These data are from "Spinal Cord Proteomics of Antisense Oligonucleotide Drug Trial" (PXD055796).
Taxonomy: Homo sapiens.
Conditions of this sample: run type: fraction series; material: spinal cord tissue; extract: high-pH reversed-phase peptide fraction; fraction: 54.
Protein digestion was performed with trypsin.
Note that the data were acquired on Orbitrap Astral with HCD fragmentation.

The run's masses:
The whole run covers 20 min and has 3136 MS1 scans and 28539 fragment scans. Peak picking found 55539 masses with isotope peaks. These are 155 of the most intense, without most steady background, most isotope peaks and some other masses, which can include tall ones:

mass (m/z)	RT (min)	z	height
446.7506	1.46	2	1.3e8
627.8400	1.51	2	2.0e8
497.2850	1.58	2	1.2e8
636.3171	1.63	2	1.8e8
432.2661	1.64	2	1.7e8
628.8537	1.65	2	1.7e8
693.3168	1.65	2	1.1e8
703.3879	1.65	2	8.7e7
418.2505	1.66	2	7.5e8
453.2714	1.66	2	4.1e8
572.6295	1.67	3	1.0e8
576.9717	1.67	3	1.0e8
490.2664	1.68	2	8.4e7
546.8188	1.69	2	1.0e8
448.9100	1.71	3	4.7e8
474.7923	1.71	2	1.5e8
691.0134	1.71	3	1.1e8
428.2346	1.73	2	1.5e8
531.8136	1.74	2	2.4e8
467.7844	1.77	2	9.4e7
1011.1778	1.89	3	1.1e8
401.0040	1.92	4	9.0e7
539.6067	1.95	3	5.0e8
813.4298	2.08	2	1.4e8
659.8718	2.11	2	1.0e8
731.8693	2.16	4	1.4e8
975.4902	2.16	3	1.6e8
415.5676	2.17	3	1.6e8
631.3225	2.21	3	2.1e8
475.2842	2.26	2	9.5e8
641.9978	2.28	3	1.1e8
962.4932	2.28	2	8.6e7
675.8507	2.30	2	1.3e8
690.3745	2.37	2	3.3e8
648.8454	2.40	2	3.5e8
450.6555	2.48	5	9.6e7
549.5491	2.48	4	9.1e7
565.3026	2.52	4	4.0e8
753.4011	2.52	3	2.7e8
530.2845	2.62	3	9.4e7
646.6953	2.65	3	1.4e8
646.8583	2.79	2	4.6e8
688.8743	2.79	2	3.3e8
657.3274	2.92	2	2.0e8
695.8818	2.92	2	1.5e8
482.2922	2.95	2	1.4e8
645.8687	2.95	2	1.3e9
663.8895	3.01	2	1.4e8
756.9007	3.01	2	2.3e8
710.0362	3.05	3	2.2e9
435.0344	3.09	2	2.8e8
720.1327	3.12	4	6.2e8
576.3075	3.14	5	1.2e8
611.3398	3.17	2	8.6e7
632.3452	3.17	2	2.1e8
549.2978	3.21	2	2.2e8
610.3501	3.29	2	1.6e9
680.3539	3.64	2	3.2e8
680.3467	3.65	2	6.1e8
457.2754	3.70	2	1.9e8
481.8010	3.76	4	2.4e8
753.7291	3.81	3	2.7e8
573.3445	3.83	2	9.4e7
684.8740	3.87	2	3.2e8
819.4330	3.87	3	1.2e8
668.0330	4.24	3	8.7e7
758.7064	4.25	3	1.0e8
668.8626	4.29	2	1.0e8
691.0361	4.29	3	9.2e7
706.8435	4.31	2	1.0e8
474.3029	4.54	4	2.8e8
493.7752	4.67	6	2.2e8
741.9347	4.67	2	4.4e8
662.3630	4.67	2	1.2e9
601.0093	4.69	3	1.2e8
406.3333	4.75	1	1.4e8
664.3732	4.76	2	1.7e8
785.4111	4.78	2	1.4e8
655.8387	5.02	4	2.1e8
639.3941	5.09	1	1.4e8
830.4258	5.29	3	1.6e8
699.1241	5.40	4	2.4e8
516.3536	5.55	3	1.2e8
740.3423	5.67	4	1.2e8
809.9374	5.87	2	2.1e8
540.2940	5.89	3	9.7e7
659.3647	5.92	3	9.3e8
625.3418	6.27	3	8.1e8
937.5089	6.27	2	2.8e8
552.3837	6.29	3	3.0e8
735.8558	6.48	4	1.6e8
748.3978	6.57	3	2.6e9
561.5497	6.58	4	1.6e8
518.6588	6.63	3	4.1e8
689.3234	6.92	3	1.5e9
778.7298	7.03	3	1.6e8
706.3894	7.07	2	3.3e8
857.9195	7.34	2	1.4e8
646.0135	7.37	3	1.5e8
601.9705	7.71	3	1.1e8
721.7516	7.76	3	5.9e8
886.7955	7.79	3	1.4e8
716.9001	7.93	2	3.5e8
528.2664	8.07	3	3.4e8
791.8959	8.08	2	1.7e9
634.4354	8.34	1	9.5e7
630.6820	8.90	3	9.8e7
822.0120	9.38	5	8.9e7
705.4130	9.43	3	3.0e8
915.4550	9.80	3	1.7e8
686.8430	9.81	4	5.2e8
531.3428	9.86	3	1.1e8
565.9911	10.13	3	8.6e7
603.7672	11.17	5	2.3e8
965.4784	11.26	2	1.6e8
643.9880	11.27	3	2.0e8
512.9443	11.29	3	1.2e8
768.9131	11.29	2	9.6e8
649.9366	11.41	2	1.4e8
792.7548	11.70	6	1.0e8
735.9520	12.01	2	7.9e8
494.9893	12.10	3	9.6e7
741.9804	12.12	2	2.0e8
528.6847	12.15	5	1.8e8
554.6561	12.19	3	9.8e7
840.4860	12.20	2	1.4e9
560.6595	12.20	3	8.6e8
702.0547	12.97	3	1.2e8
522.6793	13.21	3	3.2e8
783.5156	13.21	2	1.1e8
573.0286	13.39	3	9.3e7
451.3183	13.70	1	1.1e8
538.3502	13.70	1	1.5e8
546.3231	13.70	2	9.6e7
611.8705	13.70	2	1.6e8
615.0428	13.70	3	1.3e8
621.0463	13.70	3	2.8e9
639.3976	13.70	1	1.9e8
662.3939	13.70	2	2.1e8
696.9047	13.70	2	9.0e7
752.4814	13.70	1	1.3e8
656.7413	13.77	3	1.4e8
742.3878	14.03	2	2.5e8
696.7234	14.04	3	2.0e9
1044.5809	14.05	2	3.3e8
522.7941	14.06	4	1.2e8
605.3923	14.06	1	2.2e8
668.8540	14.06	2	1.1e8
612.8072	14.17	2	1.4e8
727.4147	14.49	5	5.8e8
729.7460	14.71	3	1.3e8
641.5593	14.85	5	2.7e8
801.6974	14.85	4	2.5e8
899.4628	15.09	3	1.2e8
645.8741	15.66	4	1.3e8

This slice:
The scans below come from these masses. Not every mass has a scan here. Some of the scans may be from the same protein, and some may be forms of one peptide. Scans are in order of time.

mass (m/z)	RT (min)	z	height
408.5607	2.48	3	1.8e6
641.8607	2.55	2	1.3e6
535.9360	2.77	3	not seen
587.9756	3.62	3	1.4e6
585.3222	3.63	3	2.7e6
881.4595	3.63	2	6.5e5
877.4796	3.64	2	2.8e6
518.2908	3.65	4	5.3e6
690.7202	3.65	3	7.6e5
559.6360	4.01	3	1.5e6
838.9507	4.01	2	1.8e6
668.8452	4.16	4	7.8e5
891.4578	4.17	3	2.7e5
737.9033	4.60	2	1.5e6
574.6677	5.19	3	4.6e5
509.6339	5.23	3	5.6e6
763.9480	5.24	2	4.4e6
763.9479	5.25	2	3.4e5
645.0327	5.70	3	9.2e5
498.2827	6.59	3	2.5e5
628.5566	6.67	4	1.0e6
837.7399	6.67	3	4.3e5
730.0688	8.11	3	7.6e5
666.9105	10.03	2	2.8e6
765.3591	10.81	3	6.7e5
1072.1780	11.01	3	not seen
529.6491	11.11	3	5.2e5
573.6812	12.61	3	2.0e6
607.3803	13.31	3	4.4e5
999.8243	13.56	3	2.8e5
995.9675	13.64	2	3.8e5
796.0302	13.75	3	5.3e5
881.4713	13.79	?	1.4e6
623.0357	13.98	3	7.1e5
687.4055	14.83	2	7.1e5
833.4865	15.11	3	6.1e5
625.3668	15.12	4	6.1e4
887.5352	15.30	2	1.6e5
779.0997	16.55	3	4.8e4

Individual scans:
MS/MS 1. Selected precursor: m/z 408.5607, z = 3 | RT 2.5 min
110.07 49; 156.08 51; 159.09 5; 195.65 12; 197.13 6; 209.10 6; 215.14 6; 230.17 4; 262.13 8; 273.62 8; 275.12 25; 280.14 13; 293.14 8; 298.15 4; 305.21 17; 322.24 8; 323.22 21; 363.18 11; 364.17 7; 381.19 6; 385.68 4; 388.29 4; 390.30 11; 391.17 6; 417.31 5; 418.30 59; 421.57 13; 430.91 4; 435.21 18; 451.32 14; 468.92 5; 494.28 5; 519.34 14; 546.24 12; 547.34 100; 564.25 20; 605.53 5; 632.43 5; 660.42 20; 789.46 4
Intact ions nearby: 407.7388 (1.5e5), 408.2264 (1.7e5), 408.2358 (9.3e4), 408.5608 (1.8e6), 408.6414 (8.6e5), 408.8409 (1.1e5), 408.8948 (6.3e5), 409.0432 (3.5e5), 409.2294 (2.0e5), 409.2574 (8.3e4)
Putative peptide: [TMTpro]-IELEAAHH
Posterior probability: 99%
Not ruled out: -
From: Nicotinamide phosphoribosyltransferase (NAMPT, P43490)
Matched peaks:
imm(H) 110.07
y1 156.08
internal AH 209.10
y5-H2O++ 273.62
y2-H2O 275.12
internal AAH 280.14
y2 293.14
intact tag 305.21
y3 364.17
a1 390.30
b1 418.30
y4 435.21
a2 519.34
y5-H2O 546.24
b2 547.34
y5 564.25
a3 632.43
b3 660.42
b4 789.46

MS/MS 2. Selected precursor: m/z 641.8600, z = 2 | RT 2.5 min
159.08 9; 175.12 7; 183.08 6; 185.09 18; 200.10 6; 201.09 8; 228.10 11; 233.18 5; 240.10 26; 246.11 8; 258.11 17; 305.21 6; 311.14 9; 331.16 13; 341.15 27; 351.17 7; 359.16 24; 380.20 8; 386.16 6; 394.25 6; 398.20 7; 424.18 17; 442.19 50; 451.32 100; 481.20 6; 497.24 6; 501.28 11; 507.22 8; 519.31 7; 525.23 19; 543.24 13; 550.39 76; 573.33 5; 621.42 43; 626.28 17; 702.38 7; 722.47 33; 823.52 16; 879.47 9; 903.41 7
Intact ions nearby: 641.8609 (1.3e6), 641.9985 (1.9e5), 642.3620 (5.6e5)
Putative peptide: [Acetyl]-ASGTTTTAVK[TMTpro]
Posterior probability: 99%
Not ruled out: -
From: S-methyl-5'-thioadenosine phosphorylase (MTAP, Q13126)
Matched peaks:
internal GT 159.08
b2-H2O 183.08
b2 201.09
internal SGT-H2O 228.10
b3-H2O 240.10
internal SGT 246.11
b3 258.11
intact tag 305.21
a4 331.16
b4-H2O 341.15
b4 359.16
b5-H2O 442.19
y1 451.32
b6-H2O 543.24
y2 550.39
y3 621.42
y4 722.47
y5 823.52

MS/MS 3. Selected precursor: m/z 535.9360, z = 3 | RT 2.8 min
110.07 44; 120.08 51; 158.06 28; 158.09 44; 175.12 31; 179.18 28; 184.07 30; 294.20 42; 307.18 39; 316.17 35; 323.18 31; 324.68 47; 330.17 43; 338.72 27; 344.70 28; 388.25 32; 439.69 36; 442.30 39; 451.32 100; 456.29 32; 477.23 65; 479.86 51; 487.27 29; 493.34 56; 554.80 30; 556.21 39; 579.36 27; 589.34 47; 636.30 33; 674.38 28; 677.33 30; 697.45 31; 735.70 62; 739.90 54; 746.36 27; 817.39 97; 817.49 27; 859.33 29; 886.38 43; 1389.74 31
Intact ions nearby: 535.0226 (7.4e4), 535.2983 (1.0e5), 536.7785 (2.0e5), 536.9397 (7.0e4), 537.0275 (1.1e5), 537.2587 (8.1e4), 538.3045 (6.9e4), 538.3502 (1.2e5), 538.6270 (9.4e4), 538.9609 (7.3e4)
Putative peptide: [TMTpro]-M[Oxidation]SHLPPDFEGR
Posterior probability: 60%
Not ruled out: -
From: Vacuolar protein sorting-associated protein 28 homolog (VPS28, Q9UK41), if the peptide is right
Matched peaks:
imm(H) 110.07
imm(F) 120.08
y1-NH3 158.09
y1 175.12
y7 817.39

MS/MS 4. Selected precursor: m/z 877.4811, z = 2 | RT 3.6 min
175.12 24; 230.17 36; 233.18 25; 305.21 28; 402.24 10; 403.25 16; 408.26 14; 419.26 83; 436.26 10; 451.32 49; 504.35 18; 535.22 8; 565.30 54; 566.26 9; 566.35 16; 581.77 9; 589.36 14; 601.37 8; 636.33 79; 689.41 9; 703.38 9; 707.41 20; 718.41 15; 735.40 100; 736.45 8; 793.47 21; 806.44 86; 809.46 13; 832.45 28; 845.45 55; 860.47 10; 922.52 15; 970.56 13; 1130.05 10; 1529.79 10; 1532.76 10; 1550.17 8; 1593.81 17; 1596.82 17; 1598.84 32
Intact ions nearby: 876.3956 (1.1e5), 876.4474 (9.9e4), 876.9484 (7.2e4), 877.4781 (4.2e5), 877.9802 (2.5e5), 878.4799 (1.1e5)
Putative peptide: [TMTpro]-NIGENEGGIDK[TMTpro]
Posterior probability: 99%
Not ruled out: -
From: 1,4-alpha-glucan-branching enzyme (GBE1, Q04446)
Matched peaks:
intact tag 305.21
b1 419.26
y1 451.32
a2 504.35
y2 566.35
b3 589.36
b4 718.41
y4 736.45
y5 793.47
b5 832.45
y6 922.52

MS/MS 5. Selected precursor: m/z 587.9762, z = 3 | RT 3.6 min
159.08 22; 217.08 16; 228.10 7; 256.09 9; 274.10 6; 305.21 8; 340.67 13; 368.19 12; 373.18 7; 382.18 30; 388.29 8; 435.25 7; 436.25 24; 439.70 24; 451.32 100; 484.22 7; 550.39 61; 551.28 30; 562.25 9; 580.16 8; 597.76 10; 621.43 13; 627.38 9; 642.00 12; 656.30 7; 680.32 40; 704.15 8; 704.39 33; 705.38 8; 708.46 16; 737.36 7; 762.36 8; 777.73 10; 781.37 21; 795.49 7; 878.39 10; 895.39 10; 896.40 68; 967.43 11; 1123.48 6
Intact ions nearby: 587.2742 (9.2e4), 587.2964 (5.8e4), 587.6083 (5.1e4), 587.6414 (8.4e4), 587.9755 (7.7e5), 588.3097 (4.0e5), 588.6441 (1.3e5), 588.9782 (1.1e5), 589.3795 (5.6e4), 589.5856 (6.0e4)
Putative peptide: [TMTpro]-MDETDASSAVK[TMTpro]
Posterior probability: 99%
Not ruled out: -
From: TAR DNA-binding protein 43 (TARDBP, Q13148)
Matched peaks:
internal AS 159.08
internal TD 217.08
internal DAS-H2O 256.09
internal DAS 274.10
intact tag 305.21
b1 436.25
y1 451.32
y2 550.39
b2 551.28
y3 621.43
b3 680.32
y4 708.46
b4 781.37
y5 795.49
b5-H2O 878.39
b5 896.40
b6 967.43
b8-H2O 1123.48

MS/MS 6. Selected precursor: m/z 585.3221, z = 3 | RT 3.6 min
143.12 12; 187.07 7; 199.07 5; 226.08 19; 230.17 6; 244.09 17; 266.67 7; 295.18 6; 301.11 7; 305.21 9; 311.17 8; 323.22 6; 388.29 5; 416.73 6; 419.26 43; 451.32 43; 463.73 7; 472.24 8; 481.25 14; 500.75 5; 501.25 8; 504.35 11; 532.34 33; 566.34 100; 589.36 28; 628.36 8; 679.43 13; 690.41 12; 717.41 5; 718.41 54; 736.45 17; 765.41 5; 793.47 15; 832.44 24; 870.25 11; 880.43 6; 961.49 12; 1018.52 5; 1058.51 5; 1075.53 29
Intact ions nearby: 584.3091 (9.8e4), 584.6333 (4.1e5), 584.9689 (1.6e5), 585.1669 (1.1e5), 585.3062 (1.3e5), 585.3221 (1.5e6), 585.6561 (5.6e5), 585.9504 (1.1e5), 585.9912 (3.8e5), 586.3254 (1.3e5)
The same neutral mass as scan 4, at another charge and at about the same time. Recurring here: scan 4's b1, b3, b4, b5, y1, y2, y4 and y5.
Putative peptide: [TMTpro]-NIGENEGGIDK[TMTpro]
Posterior probability: 99%
Not ruled out: -
From: 1,4-alpha-glucan-branching enzyme (GBE1, Q04446)
Matched peaks:
internal GE 187.07
internal EN-H2O 226.08
internal EN 244.09
internal GEN 301.11
intact tag 305.21
b1 419.26
y1 451.32
a2 504.35
b2 532.34
y2 566.34
b3 589.36
y3 679.43
a4 690.41
b4 718.41
y4 736.45
y5 793.47
b5 832.44
b6 961.49
b8-NH3 1058.51
b8 1075.53

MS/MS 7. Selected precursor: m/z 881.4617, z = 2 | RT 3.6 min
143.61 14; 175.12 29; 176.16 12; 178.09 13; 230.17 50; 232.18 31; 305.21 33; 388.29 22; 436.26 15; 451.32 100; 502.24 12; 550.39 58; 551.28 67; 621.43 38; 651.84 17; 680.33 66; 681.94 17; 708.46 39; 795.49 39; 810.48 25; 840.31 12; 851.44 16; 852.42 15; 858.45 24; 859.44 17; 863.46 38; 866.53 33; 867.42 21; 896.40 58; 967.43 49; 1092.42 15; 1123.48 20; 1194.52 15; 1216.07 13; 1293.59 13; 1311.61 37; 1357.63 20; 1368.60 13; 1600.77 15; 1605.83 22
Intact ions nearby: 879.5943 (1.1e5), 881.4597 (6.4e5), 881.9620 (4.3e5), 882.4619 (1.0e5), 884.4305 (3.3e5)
The same neutral mass as scan 5, in a different charge state and at about the same time. Shared peaks include that scan's b3, b5, b6, y1, y2, y3, y4 and y5.
Putative peptide: [TMTpro]-MDETDASSAVK[TMTpro]
Posterior probability: 99%
Not ruled out: -
From: TAR DNA-binding protein 43 (TARDBP, Q13148)
Matched peaks:
b1 436.26
y1 451.32
y2 550.39
b2 551.28
y3 621.43
b3 680.33
y4 708.46
y5 795.49
y6 866.53
b5 896.40
b6 967.43
b8-H2O 1123.48
b9-H2O 1194.52
b10-H2O 1293.59
b10 1311.61

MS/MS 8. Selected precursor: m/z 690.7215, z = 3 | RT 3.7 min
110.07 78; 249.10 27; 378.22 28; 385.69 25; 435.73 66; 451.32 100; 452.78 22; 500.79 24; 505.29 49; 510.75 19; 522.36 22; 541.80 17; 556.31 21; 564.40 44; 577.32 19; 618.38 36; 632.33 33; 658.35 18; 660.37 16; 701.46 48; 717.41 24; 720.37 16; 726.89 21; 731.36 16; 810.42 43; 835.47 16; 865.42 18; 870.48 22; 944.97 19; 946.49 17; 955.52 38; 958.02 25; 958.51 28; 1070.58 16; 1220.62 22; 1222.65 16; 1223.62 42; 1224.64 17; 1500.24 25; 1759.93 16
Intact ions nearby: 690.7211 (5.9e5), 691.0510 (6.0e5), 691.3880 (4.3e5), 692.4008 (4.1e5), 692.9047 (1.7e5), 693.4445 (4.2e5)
Putative peptide: [TMTpro]-AEIHDLQEEHIK[TMTpro]
Posterior probability: 99%
Not ruled out: -
From: Kinesin-like protein KIF3B (KIF3B, O15066)
Matched peaks:
imm(H) 110.07
b4++ 378.22
b5++ 435.73
y1 451.32
b2 505.29
b7++ 556.31
y2 564.40
b3 618.38
y3 701.46
y9++ 726.89
b11++ 810.42
b5 870.48
y6-NH3 1070.58
b8-H2O 1222.65
b8-NH3 1223.62

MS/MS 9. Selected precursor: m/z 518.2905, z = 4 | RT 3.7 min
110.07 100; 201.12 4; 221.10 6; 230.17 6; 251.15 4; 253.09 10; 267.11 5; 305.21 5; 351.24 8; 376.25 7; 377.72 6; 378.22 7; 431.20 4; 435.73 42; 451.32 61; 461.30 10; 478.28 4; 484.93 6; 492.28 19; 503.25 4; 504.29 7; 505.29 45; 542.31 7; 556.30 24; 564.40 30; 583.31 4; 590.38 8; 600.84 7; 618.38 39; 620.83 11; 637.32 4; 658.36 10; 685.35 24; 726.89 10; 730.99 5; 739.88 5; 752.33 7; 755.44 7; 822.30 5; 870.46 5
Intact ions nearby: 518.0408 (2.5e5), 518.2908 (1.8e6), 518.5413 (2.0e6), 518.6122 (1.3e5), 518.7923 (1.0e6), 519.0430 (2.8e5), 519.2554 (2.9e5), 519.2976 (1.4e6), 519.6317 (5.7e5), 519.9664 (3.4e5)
The same neutral mass as scan 8, in a different charge state and at about the same time. Recurring here: that scan's b3, b4++, b5, b5++, b7++, y1, y2 and y9++.
Putative peptide: [TMTpro]-AEIHDLQEEHIK[TMTpro]
Posterior probability: 99%
Not ruled out: -
From: Kinesin-like protein KIF3B (KIF3B, O15066)
Matched peaks:
imm(H) 110.07
internal IH 251.15
internal HD 253.09
internal EH 267.11
intact tag 305.21
y3++ 351.24
b1 376.25
b4++ 378.22
b5++ 435.73
y1 451.32
y9+++ 484.93
b6++ 492.28
b2 505.29
b7++ 556.30
y2 564.40
a3 590.38
y7++ 600.84
b3 618.38
b8++ 620.83
y8++ 658.36
b9++ 685.35
y9++ 726.89
b4 755.44
b5 870.46

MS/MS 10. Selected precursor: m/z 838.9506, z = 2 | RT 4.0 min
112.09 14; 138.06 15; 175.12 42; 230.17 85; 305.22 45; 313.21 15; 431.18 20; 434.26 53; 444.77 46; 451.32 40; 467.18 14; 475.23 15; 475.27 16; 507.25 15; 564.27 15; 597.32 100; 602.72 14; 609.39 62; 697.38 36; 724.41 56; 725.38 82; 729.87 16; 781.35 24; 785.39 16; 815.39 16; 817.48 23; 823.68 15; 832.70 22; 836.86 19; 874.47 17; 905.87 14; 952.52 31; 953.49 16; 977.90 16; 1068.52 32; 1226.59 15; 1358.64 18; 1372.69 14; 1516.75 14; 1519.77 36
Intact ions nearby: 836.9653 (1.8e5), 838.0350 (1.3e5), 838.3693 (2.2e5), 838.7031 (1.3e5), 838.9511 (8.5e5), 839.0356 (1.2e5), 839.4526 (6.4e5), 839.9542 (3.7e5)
Putative peptide: [TMTpro]-EYQLN[Deamidated]DSAK[TMTpro]
Posterior probability: 99%
Not ruled out: -
From: Guanine nucleotide-binding protein G(o) subunit alpha (GNAO1, P09471)
Matched peaks:
intact tag 305.22
b1 434.26
y1 451.32
b2 597.32
y3 609.39
a3 697.38
y4 724.41
b3 725.38
y6 952.52
b5 953.49
b6 1068.52
b8 1226.59

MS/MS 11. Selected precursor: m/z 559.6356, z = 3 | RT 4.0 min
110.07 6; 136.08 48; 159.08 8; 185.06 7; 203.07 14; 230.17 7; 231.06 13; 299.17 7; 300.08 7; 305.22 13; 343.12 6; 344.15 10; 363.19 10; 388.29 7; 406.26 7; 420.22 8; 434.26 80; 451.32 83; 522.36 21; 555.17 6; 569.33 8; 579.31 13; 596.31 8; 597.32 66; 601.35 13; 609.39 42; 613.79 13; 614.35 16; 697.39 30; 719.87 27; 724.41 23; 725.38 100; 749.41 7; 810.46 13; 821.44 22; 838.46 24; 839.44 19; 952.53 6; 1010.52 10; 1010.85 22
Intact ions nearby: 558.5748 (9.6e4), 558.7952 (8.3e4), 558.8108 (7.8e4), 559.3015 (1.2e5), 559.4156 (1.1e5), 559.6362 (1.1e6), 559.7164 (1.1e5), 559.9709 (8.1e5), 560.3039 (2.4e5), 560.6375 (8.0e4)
Same neutral mass as scan 10, at another charge and at about the same time. The peaks in common include that scan's b1, b2, b3, y1, y3, y4 and y6.
Putative peptide: [TMTpro]-EYQLN[Deamidated]DSAK[TMTpro]
Posterior probability: 95%
Not ruled out: -
From: Guanine nucleotide-binding protein G(o) subunit alpha (GNAO1, P09471)
Matched peaks:
imm(Y) 136.08
internal SA 159.08
internal DS-H2O 185.06
internal DS 203.07
internal N[Deamidated]D 231.06
intact tag 305.22
internal LN[Deamidated]D 344.15
a1 406.26
y5++ 420.22
b1 434.26
y1 451.32
y2 522.36
a2 569.33
b2-H2O 579.31
b2 597.32
y3 609.39
a3 697.39
y4 724.41
b3 725.38
a4 810.46
b4-NH3 821.44
b4 838.46
y5 839.44
y6 952.53

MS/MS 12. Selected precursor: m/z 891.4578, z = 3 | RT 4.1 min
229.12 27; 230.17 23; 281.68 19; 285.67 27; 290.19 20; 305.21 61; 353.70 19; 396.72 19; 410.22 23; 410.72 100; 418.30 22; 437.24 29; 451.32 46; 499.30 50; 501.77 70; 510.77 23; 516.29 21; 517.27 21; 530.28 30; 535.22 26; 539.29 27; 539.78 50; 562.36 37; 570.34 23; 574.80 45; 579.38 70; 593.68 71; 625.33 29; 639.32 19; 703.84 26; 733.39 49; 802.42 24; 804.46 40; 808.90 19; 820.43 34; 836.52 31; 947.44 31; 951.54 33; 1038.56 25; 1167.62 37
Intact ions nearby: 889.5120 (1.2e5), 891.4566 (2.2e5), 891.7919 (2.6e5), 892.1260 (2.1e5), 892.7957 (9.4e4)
Putative peptide: [TMTpro]-GHAYSVTGAEEVESN[Deamidated]GSLQK[TMTpro]
Posterior probability: 99%
Not ruled out: -
From: Calpain-2 catalytic subunit (CAPN2, P17655)
Matched peaks:
y2-NH3++ 281.68
b3++ 285.67
y2++ 290.19
intact tag 305.21
b5++ 410.72
y1 451.32
b2 499.30
b7-H2O++ 501.77
b7++ 510.77
b8-H2O++ 530.28
b8++ 539.29
y2-NH3 562.36
b3 570.34
b9++ 574.80
y2 579.38
y9-NH3++ 625.33
b10++ 639.32
b11++ 703.84
b4 733.39
b5-H2O 802.42
b13-H2O++ 808.90
b5 820.43
y5 836.52
b16++ 947.44
y6 951.54
y7 1038.56
y8 1167.62

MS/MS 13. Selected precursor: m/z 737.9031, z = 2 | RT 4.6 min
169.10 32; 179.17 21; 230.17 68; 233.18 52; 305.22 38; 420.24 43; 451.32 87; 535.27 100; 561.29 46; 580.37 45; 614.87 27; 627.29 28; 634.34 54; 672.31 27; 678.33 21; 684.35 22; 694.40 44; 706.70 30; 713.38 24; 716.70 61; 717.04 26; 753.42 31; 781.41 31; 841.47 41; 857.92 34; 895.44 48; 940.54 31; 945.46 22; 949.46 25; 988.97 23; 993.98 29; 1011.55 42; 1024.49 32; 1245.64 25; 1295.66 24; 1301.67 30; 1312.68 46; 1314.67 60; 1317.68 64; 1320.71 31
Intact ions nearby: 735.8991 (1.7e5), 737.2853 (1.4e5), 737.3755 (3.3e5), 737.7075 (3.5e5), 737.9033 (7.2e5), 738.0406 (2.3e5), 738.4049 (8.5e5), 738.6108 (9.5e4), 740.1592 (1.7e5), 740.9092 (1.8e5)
Putative peptide: [TMTpro]-DDVFNEK[TMTpro]
Posterior probability: 99%
Not ruled out: -
From: Nicotinamide phosphoribosyltransferase (NAMPT, P43490)
Matched peaks:
intact tag 305.22
b1 420.24
y1 451.32
b2 535.27
y2 580.37
b3 634.34
y3 694.40
b4 781.41
y4 841.47
b5 895.44
y5 940.54
b6 1024.49

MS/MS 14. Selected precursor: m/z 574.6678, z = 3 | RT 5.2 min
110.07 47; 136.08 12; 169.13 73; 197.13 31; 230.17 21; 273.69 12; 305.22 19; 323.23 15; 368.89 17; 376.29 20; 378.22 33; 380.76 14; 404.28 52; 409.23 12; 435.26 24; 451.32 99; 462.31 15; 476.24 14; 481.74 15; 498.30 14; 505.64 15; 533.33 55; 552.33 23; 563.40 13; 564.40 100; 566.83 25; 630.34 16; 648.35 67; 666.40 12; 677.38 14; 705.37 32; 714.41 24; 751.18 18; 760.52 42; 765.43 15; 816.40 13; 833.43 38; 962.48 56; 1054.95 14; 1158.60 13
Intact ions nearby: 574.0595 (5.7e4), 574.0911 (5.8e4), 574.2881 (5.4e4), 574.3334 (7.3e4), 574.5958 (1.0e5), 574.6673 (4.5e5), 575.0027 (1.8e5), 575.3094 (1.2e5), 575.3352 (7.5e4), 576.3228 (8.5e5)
Putative peptide: [TMTpro]-VEN[Deamidated]GQEPVIK[TMTpro]
Posterior probability: 99%
Not ruled out: -
From: Double-stranded RNA-specific adenosine deaminase (ADAR, P55265)
Matched peaks:
internal PV-CO 169.13
internal PV 197.13
intact tag 305.22
a1 376.29
y4++ 380.76
b1 404.28
y1 451.32
b2 533.33
y2 564.40
b3-H2O 630.34
b3 648.35
a4 677.38
b4 705.37
y4 760.52
b5-NH3 816.40
b5 833.43
b6 962.48
b8 1158.60

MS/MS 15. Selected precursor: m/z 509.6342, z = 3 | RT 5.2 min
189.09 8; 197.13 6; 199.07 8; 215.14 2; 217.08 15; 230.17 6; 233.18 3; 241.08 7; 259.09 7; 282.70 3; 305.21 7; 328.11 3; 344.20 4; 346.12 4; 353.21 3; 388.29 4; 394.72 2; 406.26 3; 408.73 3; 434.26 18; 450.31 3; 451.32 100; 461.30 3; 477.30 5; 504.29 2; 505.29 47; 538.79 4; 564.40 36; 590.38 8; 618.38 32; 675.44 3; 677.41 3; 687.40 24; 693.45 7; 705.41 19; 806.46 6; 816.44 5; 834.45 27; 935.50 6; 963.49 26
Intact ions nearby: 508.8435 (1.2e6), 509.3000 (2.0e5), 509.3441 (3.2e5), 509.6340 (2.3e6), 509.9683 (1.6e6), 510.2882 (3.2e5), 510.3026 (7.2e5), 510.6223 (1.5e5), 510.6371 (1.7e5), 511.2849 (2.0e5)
Putative peptide: [TMTpro]-EALSEEIK[TMTpro]
Posterior probability: 99%
Not ruled out: -
From: Guanylate kinase (GUK1, Q16774)
Matched peaks:
internal SE-CO 189.09
internal SE-H2O 199.07
internal SE 217.08
internal EE-H2O 241.08
internal EE 259.09
y2++ 282.70
intact tag 305.21
internal SEE-H2O 328.11
internal SEE 346.12
a1 406.26
b1 434.26
y1 451.32
a2 477.30
b2 505.29
y2 564.40
a3 590.38
b3 618.38
y3-H2O 675.44
a4 677.41
b4-H2O 687.40
y3 693.45
b4 705.41
a5 806.46
b5-H2O 816.44
b5 834.45
a6 935.50
b6 963.49

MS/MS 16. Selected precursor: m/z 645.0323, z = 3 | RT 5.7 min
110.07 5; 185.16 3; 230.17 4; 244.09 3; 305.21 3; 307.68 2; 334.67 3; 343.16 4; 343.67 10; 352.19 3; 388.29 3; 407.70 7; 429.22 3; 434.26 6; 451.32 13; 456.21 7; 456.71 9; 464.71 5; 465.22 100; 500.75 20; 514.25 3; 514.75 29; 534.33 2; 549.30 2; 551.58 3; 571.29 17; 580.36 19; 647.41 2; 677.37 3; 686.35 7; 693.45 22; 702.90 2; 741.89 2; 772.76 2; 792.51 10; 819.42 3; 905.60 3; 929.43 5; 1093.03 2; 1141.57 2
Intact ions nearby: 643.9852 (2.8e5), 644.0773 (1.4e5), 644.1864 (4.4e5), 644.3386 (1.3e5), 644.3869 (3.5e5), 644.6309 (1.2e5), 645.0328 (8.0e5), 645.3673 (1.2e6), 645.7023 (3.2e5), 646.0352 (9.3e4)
Putative peptide: [TMTpro]-EHDQDVLVLEK[TMTpro]
Posterior probability: 99%
Not ruled out: -
From: Rap guanine nucleotide exchange factor 4 (RAPGEF4, Q8WZA2)
Matched peaks:
imm(H) 110.07
internal DQ 244.09
intact tag 305.21
b3-H2O++ 334.67
internal QDV 343.16
b3++ 343.67
b4++ 407.70
b1 434.26
y1 451.32
b5-H2O++ 456.21
b5-NH3++ 456.71
b5++ 465.22
b6++ 514.75
b7++ 571.29
y2 580.36
b9++ 677.37
b3 686.35
y3 693.45
b10++ 741.89
y4 792.51
y5 905.60
b5 929.43
b7 1141.57

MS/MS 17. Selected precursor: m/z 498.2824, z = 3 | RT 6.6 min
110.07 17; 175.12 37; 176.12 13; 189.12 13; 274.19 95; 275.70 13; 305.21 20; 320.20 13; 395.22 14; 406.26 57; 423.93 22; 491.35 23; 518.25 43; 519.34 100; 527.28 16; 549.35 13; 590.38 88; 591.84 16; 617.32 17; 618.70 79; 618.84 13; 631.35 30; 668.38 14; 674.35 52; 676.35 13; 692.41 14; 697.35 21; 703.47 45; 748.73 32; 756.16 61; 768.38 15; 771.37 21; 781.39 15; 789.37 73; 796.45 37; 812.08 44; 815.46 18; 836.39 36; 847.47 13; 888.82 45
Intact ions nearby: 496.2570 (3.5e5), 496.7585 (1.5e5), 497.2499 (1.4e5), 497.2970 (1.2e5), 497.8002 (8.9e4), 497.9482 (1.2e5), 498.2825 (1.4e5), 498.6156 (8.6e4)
Putative peptide: not identified

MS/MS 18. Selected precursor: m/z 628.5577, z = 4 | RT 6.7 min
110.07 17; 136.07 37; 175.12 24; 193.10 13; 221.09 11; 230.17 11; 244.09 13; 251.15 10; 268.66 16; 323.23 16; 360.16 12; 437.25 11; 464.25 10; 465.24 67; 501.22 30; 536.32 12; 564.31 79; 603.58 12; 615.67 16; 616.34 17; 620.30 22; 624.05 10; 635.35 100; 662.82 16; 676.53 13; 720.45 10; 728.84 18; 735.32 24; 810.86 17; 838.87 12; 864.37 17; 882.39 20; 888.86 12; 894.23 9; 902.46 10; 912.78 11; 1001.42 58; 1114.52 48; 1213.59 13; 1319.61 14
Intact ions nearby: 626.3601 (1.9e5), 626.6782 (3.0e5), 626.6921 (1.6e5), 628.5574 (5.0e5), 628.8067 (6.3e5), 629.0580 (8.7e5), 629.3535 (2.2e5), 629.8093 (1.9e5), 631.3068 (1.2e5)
Putative peptide: [TMTpro]-C[Carbamidomethyl]VALSGYDQVLHEDETTNR
Posterior probability: 99%
Not ruled out: -
From: Guanine nucleotide-binding protein G(o) subunit alpha (GNAO1, P09471)
Matched peaks:
imm(H) 110.07
imm(Y) 136.07
y1 175.12
internal GY-CO 193.10
internal GY 221.09
internal DQ 244.09
internal LH 251.15
a1 437.25
b1 465.24
y8++ 501.22
a2 536.32
b2 564.31
y5 620.30
precursor-H2O++++ 624.05
b3 635.35
y12++ 728.84
y6 735.32
y14++ 838.87
y7 864.37
y15++ 882.39
y8 1001.42
y9 1114.52
y10 1213.59

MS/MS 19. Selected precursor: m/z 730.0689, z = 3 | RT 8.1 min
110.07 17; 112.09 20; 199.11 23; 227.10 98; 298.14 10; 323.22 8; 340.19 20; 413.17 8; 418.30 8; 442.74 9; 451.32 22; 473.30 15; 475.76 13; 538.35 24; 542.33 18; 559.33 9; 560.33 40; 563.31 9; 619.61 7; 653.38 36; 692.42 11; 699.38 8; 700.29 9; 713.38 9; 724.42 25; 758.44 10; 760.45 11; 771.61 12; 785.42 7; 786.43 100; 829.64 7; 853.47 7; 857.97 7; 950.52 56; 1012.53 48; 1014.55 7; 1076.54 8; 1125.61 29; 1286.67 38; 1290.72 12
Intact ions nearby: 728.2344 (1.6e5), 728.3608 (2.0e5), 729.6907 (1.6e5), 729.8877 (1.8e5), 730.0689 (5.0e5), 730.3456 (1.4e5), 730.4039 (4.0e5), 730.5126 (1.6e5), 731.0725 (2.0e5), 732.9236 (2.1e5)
Putative peptide: [TMTpro]-PASPEPELLPEADSK[TMTpro]
Posterior probability: 99%
Not ruled out: -
From: Kinesin-like protein KIF1A (KIF1A, Q12756)
Matched peaks:
internal PE-CO 199.11
internal PE 227.10
internal PEA 298.14
internal PEL 340.19
internal PEAD 413.17
y1 451.32
b2 473.30
y6++ 475.76
y2 538.35
b3-H2O 542.33
b3 560.33
y3 653.38
y4 724.42
a5 758.44
b5 786.43
y5 853.47
y6 950.52
b7 1012.53
b8 1125.61

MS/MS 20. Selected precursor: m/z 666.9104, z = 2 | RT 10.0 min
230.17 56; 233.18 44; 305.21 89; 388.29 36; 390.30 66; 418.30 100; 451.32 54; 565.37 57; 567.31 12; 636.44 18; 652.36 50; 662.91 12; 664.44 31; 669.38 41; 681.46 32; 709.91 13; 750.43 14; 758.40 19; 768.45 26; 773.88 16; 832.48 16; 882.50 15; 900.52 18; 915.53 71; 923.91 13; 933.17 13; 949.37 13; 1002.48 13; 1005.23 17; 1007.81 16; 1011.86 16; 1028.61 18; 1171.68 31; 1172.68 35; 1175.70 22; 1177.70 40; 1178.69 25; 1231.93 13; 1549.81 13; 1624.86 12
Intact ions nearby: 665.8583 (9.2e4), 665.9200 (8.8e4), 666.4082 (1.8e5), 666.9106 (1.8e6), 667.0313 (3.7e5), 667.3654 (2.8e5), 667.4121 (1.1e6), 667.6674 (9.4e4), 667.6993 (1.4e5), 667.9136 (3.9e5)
Putative peptide: none found

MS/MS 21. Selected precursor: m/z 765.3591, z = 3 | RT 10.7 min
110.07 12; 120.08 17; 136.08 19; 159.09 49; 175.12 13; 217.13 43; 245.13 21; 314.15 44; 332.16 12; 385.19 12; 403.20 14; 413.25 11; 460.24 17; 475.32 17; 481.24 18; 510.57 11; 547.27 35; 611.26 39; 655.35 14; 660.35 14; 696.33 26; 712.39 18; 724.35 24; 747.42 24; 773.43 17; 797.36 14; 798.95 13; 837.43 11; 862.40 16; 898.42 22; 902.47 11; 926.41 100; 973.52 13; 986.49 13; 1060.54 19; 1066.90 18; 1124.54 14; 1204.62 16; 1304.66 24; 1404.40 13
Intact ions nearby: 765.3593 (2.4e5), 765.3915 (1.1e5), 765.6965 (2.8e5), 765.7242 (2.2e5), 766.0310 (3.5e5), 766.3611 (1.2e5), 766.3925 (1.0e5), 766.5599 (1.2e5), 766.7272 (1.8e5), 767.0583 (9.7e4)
Putative peptide: [TMTpro]-M[Oxidation]EDTEPFSAELLSAM[Oxidation]MR
Posterior probability: 50%
Not ruled out: [TMTpro]-M[Oxidation]EDTEPFSAELLSAMM[Oxidation]R [45%]
The site of the modification is ambiguous.
From: Guanine nucleotide-binding protein G(o) subunit alpha (GNAO1, P09471)
Matched peaks (best match):
imm(F) 120.08
y1 175.12
internal PFS-H2O 314.15
internal PFS 332.16
internal PFSA 403.20
y5-CH4SO 547.27
y5 611.26
y6-CH4SO 660.35
b3 696.33
y6 724.35
y7-CH4SO 773.43
b4 797.36
y7 837.43
a5 898.42
y8-CH4SO 902.47
b5 926.41
y9-CH4SO 973.52
y10-CH4SO 1060.54
y10 1124.54
y12-CH4SO 1304.66

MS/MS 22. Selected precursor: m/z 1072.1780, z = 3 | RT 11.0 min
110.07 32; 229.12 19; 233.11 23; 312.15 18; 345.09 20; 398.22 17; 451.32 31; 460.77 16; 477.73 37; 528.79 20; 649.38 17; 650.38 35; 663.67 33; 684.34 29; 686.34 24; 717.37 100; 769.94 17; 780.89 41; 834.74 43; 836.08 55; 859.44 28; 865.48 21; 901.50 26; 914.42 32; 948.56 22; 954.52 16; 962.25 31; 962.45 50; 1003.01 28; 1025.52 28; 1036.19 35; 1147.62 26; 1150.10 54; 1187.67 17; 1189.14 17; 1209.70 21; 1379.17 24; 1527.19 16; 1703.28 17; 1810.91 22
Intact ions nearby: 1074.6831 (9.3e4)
Putative peptide: [TMTpro]-GASHHVYADQPHIFNAVVEEIC[Carbamidomethyl]DSVD at M+1
Posterior probability: 55%
Not ruled out: -
From: (Lyso)-N-acylphosphatidylethanolamine lipase (ABHD4, Q8TB40), if the peptide is right
Matched peaks:
imm(H) 110.07
y2 233.11
b7++ 528.79
b13++ 859.44
b16++ 1025.52

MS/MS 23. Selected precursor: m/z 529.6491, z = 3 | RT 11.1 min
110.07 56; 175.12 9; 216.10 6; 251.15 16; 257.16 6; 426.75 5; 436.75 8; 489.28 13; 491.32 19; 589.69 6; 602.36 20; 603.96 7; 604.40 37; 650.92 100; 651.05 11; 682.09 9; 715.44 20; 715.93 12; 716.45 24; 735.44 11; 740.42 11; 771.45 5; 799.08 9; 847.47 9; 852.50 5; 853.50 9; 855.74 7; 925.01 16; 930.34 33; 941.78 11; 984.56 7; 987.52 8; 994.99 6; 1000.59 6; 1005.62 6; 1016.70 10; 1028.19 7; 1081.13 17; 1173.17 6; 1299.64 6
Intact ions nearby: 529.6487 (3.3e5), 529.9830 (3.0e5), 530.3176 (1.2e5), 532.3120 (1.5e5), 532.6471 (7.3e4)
Putative peptide: [TMTpro]-SVIMHLLSQVR
Posterior probability: 99%
Not ruled out: -
From: Oxysterol-binding protein-related protein 9 (OSBPL9, Q96SU4)
Matched peaks:
imm(H) 110.07
y1 175.12
y2-NH3 257.16
y7++ 426.75
b5++ 436.75
y4 489.28
b2 491.32
y5 602.36
b3 604.40
y6 715.44
b4 735.44
y7 852.50

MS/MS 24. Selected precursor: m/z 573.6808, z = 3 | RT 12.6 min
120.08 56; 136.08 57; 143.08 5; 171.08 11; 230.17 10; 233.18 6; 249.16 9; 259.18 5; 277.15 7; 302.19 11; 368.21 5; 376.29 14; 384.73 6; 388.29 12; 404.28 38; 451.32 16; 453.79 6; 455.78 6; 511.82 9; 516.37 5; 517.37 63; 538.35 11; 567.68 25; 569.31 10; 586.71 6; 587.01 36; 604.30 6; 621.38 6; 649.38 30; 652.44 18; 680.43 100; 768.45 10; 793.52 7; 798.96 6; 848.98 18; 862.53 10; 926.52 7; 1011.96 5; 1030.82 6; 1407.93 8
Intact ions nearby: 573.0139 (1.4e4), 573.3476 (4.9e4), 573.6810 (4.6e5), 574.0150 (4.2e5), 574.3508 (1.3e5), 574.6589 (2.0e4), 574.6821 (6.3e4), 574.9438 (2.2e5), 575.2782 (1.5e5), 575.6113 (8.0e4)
Putative peptide: [TMTpro]-VLYLSAFT[Dehydrated]SK[TMTpro]
Posterior probability: 85%
Not ruled out: -
From: Thy-1 membrane glycoprotein (THY1, P04216)
Matched peaks:
imm(F) 120.08
imm(Y) 136.08
internal T[Dehydrated]S-CO 143.08
internal T[Dehydrated]S 171.08
internal LY-CO 249.16
internal LY 277.15
y3-H2O++ 302.19
a1 376.29
y4++ 384.73
b1 404.28
y1 451.32
b2 517.37
y2 538.35
precursor-H2O+++ 567.68
y3 621.38
y9-H2O++ 649.38
a3 652.44
b3 680.43
y4 768.45
b4 793.52
b5-H2O 862.53
y6 926.52

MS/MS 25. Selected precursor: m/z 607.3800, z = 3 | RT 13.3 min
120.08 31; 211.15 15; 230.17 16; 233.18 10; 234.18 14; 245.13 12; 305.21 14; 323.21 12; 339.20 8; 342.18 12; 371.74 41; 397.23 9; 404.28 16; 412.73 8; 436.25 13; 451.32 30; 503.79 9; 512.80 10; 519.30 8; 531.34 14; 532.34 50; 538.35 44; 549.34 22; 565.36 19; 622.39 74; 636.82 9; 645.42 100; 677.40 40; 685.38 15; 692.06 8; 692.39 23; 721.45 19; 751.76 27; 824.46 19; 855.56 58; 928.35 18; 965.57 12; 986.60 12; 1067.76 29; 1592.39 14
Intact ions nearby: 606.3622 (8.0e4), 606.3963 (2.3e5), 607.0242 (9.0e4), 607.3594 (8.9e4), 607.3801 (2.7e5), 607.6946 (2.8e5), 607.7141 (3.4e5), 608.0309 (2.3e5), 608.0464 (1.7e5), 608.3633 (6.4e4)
Putative peptide: [TMTpro]-VQIPIMLVGNK[TMTpro]
Posterior probability: 99%
Not ruled out: -
From: GTP-binding protein Rheb (RHEB, Q15382)
Matched peaks:
internal IP 211.15
internal IM 245.13
intact tag 305.21
internal PIM 342.18
b1 404.28
y1 451.32
b2 532.34
y2 565.36
y3 622.39
b3 645.42
y4 721.45
b5 855.56
y6 965.57
b6 986.60

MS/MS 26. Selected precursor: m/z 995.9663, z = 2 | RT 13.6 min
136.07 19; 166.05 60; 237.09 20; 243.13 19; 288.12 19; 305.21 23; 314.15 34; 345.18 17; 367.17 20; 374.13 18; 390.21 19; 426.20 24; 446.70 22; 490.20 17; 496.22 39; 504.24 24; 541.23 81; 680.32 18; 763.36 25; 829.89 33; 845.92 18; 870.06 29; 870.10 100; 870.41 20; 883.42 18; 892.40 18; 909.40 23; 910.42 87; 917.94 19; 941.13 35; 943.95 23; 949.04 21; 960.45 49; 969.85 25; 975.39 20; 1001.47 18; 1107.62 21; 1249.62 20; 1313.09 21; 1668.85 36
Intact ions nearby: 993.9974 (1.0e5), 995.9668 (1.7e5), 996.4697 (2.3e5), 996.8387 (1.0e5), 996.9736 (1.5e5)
Putative peptide: [TMTpro]-MEDTEPFSAELLSAM[Oxidation]
Posterior probability: 75%
Not ruled out: -
From: Guanine nucleotide-binding protein G(o) subunit alpha (GNAO1, P09471), if the peptide is right
Matched peaks:
y1 166.05
y2 237.09
intact tag 305.21
b3 680.32
b4-H2O 763.36
b5-H2O 892.40
b5 910.42

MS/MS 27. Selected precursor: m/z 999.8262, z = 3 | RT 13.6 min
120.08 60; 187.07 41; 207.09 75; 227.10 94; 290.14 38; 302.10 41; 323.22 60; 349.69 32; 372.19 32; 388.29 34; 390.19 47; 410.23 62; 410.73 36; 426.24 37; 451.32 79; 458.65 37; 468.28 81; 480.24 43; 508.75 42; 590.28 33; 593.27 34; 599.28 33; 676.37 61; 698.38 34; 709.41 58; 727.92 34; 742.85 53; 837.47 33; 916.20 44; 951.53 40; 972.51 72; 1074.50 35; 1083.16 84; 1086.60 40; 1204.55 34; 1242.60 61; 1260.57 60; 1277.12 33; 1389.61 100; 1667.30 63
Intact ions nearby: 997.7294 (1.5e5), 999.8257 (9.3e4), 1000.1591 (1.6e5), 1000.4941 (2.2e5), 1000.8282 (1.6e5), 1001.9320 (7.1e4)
Putative peptide: [TMTpro]-YTFNEDEGELPEWFVQEEK[TMTpro]
Posterior probability: 90%
Not ruled out: -
From: pre-rRNA 2'-O-ribose RNA methyltransferase FTSJ3 (FTSJ3, Q8IY81)
Matched peaks:
imm(F) 120.08
internal DEG 302.10
y4-H2O++ 410.23
y4-NH3++ 410.73
y1 451.32
b1 468.28
b3-H2O 698.38
y3 709.41
y4 837.47
b6 1074.50
b8 1260.57
b9 1389.61

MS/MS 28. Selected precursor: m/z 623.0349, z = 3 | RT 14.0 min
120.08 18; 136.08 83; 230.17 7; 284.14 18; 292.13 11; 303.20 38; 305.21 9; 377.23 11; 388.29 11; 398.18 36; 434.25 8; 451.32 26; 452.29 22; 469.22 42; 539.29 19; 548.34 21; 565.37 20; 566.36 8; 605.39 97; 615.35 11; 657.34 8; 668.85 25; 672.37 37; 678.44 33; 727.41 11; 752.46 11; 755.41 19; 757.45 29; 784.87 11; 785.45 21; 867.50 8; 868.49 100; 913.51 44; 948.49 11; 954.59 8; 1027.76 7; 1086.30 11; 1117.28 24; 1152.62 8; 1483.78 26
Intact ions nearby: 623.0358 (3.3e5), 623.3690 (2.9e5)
Putative peptide: [TMTpro]-FYGLQYILNK[TMTpro]
Posterior probability: 99%
Not ruled out: -
From: Nicotinamide phosphoribosyltransferase (NAMPT, P43490)
Matched peaks:
imm(F) 120.08
imm(Y) 136.08
intact tag 305.21
y1 451.32
b1 452.29
y2-NH3 548.34
y2 565.37
b2 615.35
b3 672.37
y3 678.44
b4 785.45
b5 913.51
y5 954.59

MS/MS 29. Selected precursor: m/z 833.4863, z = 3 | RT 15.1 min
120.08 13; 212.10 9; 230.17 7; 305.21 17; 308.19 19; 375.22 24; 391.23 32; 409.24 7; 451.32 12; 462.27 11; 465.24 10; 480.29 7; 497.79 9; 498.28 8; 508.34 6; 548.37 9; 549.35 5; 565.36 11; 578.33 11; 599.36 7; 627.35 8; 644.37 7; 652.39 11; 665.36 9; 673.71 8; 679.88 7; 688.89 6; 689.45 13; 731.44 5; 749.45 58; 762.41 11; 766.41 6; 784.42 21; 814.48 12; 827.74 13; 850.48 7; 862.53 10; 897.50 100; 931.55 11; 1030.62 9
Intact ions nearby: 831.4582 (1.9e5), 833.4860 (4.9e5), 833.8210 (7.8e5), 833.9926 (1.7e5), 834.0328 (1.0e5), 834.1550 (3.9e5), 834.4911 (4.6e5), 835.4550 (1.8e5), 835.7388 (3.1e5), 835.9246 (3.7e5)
Putative peptide: [TMTpro]-YTSQLPPLTAFILPSGGK[TMTpro]
Posterior probability: 90%
Not ruled out: -
From: Corrinoid adenosyltransferase MMAB (MMAB, Q96EY8)
Matched peaks:
imm(F) 120.08
intact tag 305.21
internal LPP 308.19
y5++ 375.22
internal PPLT 409.24
y1 451.32
internal PPLTA 480.29
y2 508.34
y3 565.36
y4 652.39
y5-H2O 731.44
y5 749.45
b4-H2O 766.41
b4 784.42
y6 862.53
b5 897.50

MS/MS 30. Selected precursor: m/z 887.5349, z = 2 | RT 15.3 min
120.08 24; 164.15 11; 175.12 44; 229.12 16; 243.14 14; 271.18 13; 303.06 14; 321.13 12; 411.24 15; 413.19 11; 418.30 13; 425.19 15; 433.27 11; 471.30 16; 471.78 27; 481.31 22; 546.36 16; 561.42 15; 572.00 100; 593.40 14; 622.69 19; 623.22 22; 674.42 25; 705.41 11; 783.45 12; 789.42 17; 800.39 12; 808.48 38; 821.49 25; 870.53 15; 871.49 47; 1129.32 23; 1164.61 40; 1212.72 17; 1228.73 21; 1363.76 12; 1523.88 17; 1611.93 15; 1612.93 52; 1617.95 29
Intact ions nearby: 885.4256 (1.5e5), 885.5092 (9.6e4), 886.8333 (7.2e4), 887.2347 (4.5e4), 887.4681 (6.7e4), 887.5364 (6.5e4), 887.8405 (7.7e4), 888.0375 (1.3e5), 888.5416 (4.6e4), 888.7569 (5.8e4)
Putative peptide: [TMTpro]-QLQFLWGVPLIR
Posterior probability: 90%
Not ruled out: -
From: Ubiquitin-protein ligase E3B (UBE3B, Q7Z3V4)
Matched peaks:
imm(F) 120.08
y1 175.12
y2-NH3 271.18
b1 433.27
y4-NH3 481.31
b2 546.36
b3 674.42
b4 821.49
y10 1228.73

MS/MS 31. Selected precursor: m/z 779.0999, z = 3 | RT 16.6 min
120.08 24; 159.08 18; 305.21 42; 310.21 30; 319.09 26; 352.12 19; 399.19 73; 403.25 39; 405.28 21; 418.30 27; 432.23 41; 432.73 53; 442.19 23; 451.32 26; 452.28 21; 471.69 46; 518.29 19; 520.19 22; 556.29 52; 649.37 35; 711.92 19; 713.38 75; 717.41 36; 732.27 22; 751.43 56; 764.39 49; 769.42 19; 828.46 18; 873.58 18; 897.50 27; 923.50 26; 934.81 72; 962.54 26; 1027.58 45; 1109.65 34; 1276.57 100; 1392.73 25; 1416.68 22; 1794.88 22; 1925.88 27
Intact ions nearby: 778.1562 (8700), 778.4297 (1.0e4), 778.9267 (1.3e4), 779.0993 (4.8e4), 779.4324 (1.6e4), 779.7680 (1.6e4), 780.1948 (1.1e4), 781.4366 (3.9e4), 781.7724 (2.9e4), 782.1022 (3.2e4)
Putative peptide: [TMTpro]-C[Carbamidomethyl]IADVVSLFITVM[Oxidation]DK[TMTpro]
Posterior probability: 90%
Not ruled out: -
From: Vacuolar protein sorting-associated protein 28 homolog (VPS28, Q9UK41)
Matched peaks:
imm(F) 120.08
intact tag 305.21
y1 451.32
b3 649.37
y3 713.38
b4 764.39
b6 962.54
y7-CH4SO 1109.65

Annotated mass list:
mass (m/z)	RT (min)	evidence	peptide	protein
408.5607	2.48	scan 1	[TMTpro]-IELEAAHH	NAMPT
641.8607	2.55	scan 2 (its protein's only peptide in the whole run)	[Acetyl]-ASGTTTTAVK[TMTpro]	MTAP (rests on one peptide)
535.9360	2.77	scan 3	[TMTpro]-M[Oxidation]SHLPPDFEGR (uncertain)	VPS28, if the peptide is right
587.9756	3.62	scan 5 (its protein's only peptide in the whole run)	[TMTpro]-MDETDASSAVK[TMTpro]	TARDBP (rests on one peptide)
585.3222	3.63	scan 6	[TMTpro]-NIGENEGGIDK[TMTpro]	GBE1
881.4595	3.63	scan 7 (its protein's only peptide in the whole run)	[TMTpro]-MDETDASSAVK[TMTpro]	TARDBP (rests on one peptide)
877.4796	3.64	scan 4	[TMTpro]-NIGENEGGIDK[TMTpro]	GBE1
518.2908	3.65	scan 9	[TMTpro]-AEIHDLQEEHIK[TMTpro]	KIF3B
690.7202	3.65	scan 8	[TMTpro]-AEIHDLQEEHIK[TMTpro]	KIF3B
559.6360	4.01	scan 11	[TMTpro]-EYQLN[Deamidated]DSAK[TMTpro]	GNAO1
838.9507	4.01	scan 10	[TMTpro]-EYQLN[Deamidated]DSAK[TMTpro]	GNAO1
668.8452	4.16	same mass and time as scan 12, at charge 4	[TMTpro]-GHAYSVTGAEEVESN[Deamidated]GSLQK[TMTpro]	CAPN2
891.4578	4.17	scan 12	[TMTpro]-GHAYSVTGAEEVESN[Deamidated]GSLQK[TMTpro]	CAPN2
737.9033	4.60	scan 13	[TMTpro]-DDVFNEK[TMTpro]	NAMPT
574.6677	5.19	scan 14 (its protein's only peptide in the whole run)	[TMTpro]-VEN[Deamidated]GQEPVIK[TMTpro]	ADAR (rests on one peptide)
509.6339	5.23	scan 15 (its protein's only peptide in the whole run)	[TMTpro]-EALSEEIK[TMTpro]	GUK1 (rests on one peptide)
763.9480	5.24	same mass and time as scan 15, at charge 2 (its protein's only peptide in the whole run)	[TMTpro]-EALSEEIK[TMTpro]	GUK1 (rests on one peptide)
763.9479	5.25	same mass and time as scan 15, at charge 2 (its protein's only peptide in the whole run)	[TMTpro]-EALSEEIK[TMTpro]	GUK1 (rests on one peptide)
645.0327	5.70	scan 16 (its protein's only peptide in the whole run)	[TMTpro]-EHDQDVLVLEK[TMTpro]	RAPGEF4 (rests on one peptide)
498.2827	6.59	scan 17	not assigned	-
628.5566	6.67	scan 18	[TMTpro]-C[Carbamidomethyl]VALSGYDQVLHEDETTNR	GNAO1
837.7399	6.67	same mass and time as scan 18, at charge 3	[TMTpro]-C[Carbamidomethyl]VALSGYDQVLHEDETTNR	GNAO1
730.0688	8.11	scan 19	[TMTpro]-PASPEPELLPEADSK[TMTpro]	KIF1A
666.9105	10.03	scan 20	not assigned	-
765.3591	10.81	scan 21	[TMTpro]-M[Oxidation]EDTEPFSAELLSAM[Oxidation]MR (site uncertain)	GNAO1
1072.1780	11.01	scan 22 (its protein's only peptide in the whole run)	[TMTpro]-GASHHVYADQPHIFNAVVEEIC[Carbamidomethyl]DSVD at M+1 (uncertain)	ABHD4, if the peptide is right (rests on one peptide)
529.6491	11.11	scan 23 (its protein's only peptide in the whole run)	[TMTpro]-SVIMHLLSQVR	OSBPL9 (rests on one peptide)
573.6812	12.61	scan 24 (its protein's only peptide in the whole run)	[TMTpro]-VLYLSAFT[Dehydrated]SK[TMTpro]	THY1 (rests on one peptide)
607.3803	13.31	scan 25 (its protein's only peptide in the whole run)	[TMTpro]-VQIPIMLVGNK[TMTpro]	RHEB (rests on one peptide)
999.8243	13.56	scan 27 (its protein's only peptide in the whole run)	[TMTpro]-YTFNEDEGELPEWFVQEEK[TMTpro]	FTSJ3 (rests on one peptide)
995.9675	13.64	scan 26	[TMTpro]-MEDTEPFSAELLSAM[Oxidation] (uncertain)	GNAO1, if the peptide is right
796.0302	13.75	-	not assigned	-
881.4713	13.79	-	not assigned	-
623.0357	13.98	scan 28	[TMTpro]-FYGLQYILNK[TMTpro]	NAMPT
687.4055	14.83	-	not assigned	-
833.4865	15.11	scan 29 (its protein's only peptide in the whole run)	[TMTpro]-YTSQLPPLTAFILPSGGK[TMTpro]	MMAB (rests on one peptide)
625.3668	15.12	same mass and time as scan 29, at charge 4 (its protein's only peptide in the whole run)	[TMTpro]-YTSQLPPLTAFILPSGGK[TMTpro]	MMAB (rests on one peptide)
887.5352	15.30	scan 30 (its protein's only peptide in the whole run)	[TMTpro]-QLQFLWGVPLIR	UBE3B (rests on one peptide)
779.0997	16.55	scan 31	[TMTpro]-C[Carbamidomethyl]IADVVSLFITVM[Oxidation]DK[TMTpro]	VPS28

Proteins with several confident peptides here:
- Scans 1, 13 and 28: 3 peptides of Nicotinamide phosphoribosyltransferase (NAMPT, P43490). These scans cover residues 59-68, 93-99 and 484-491 of its 491 residues.
- Scans 10, 11, 18 and 21: 3 peptides of Guanine nucleotide-binding protein G(o) subunit alpha (GNAO1, P09471). These scans cover residues 114-130, 146-154 and 225-243 of its 354 residues. Scan 26 may belong here too.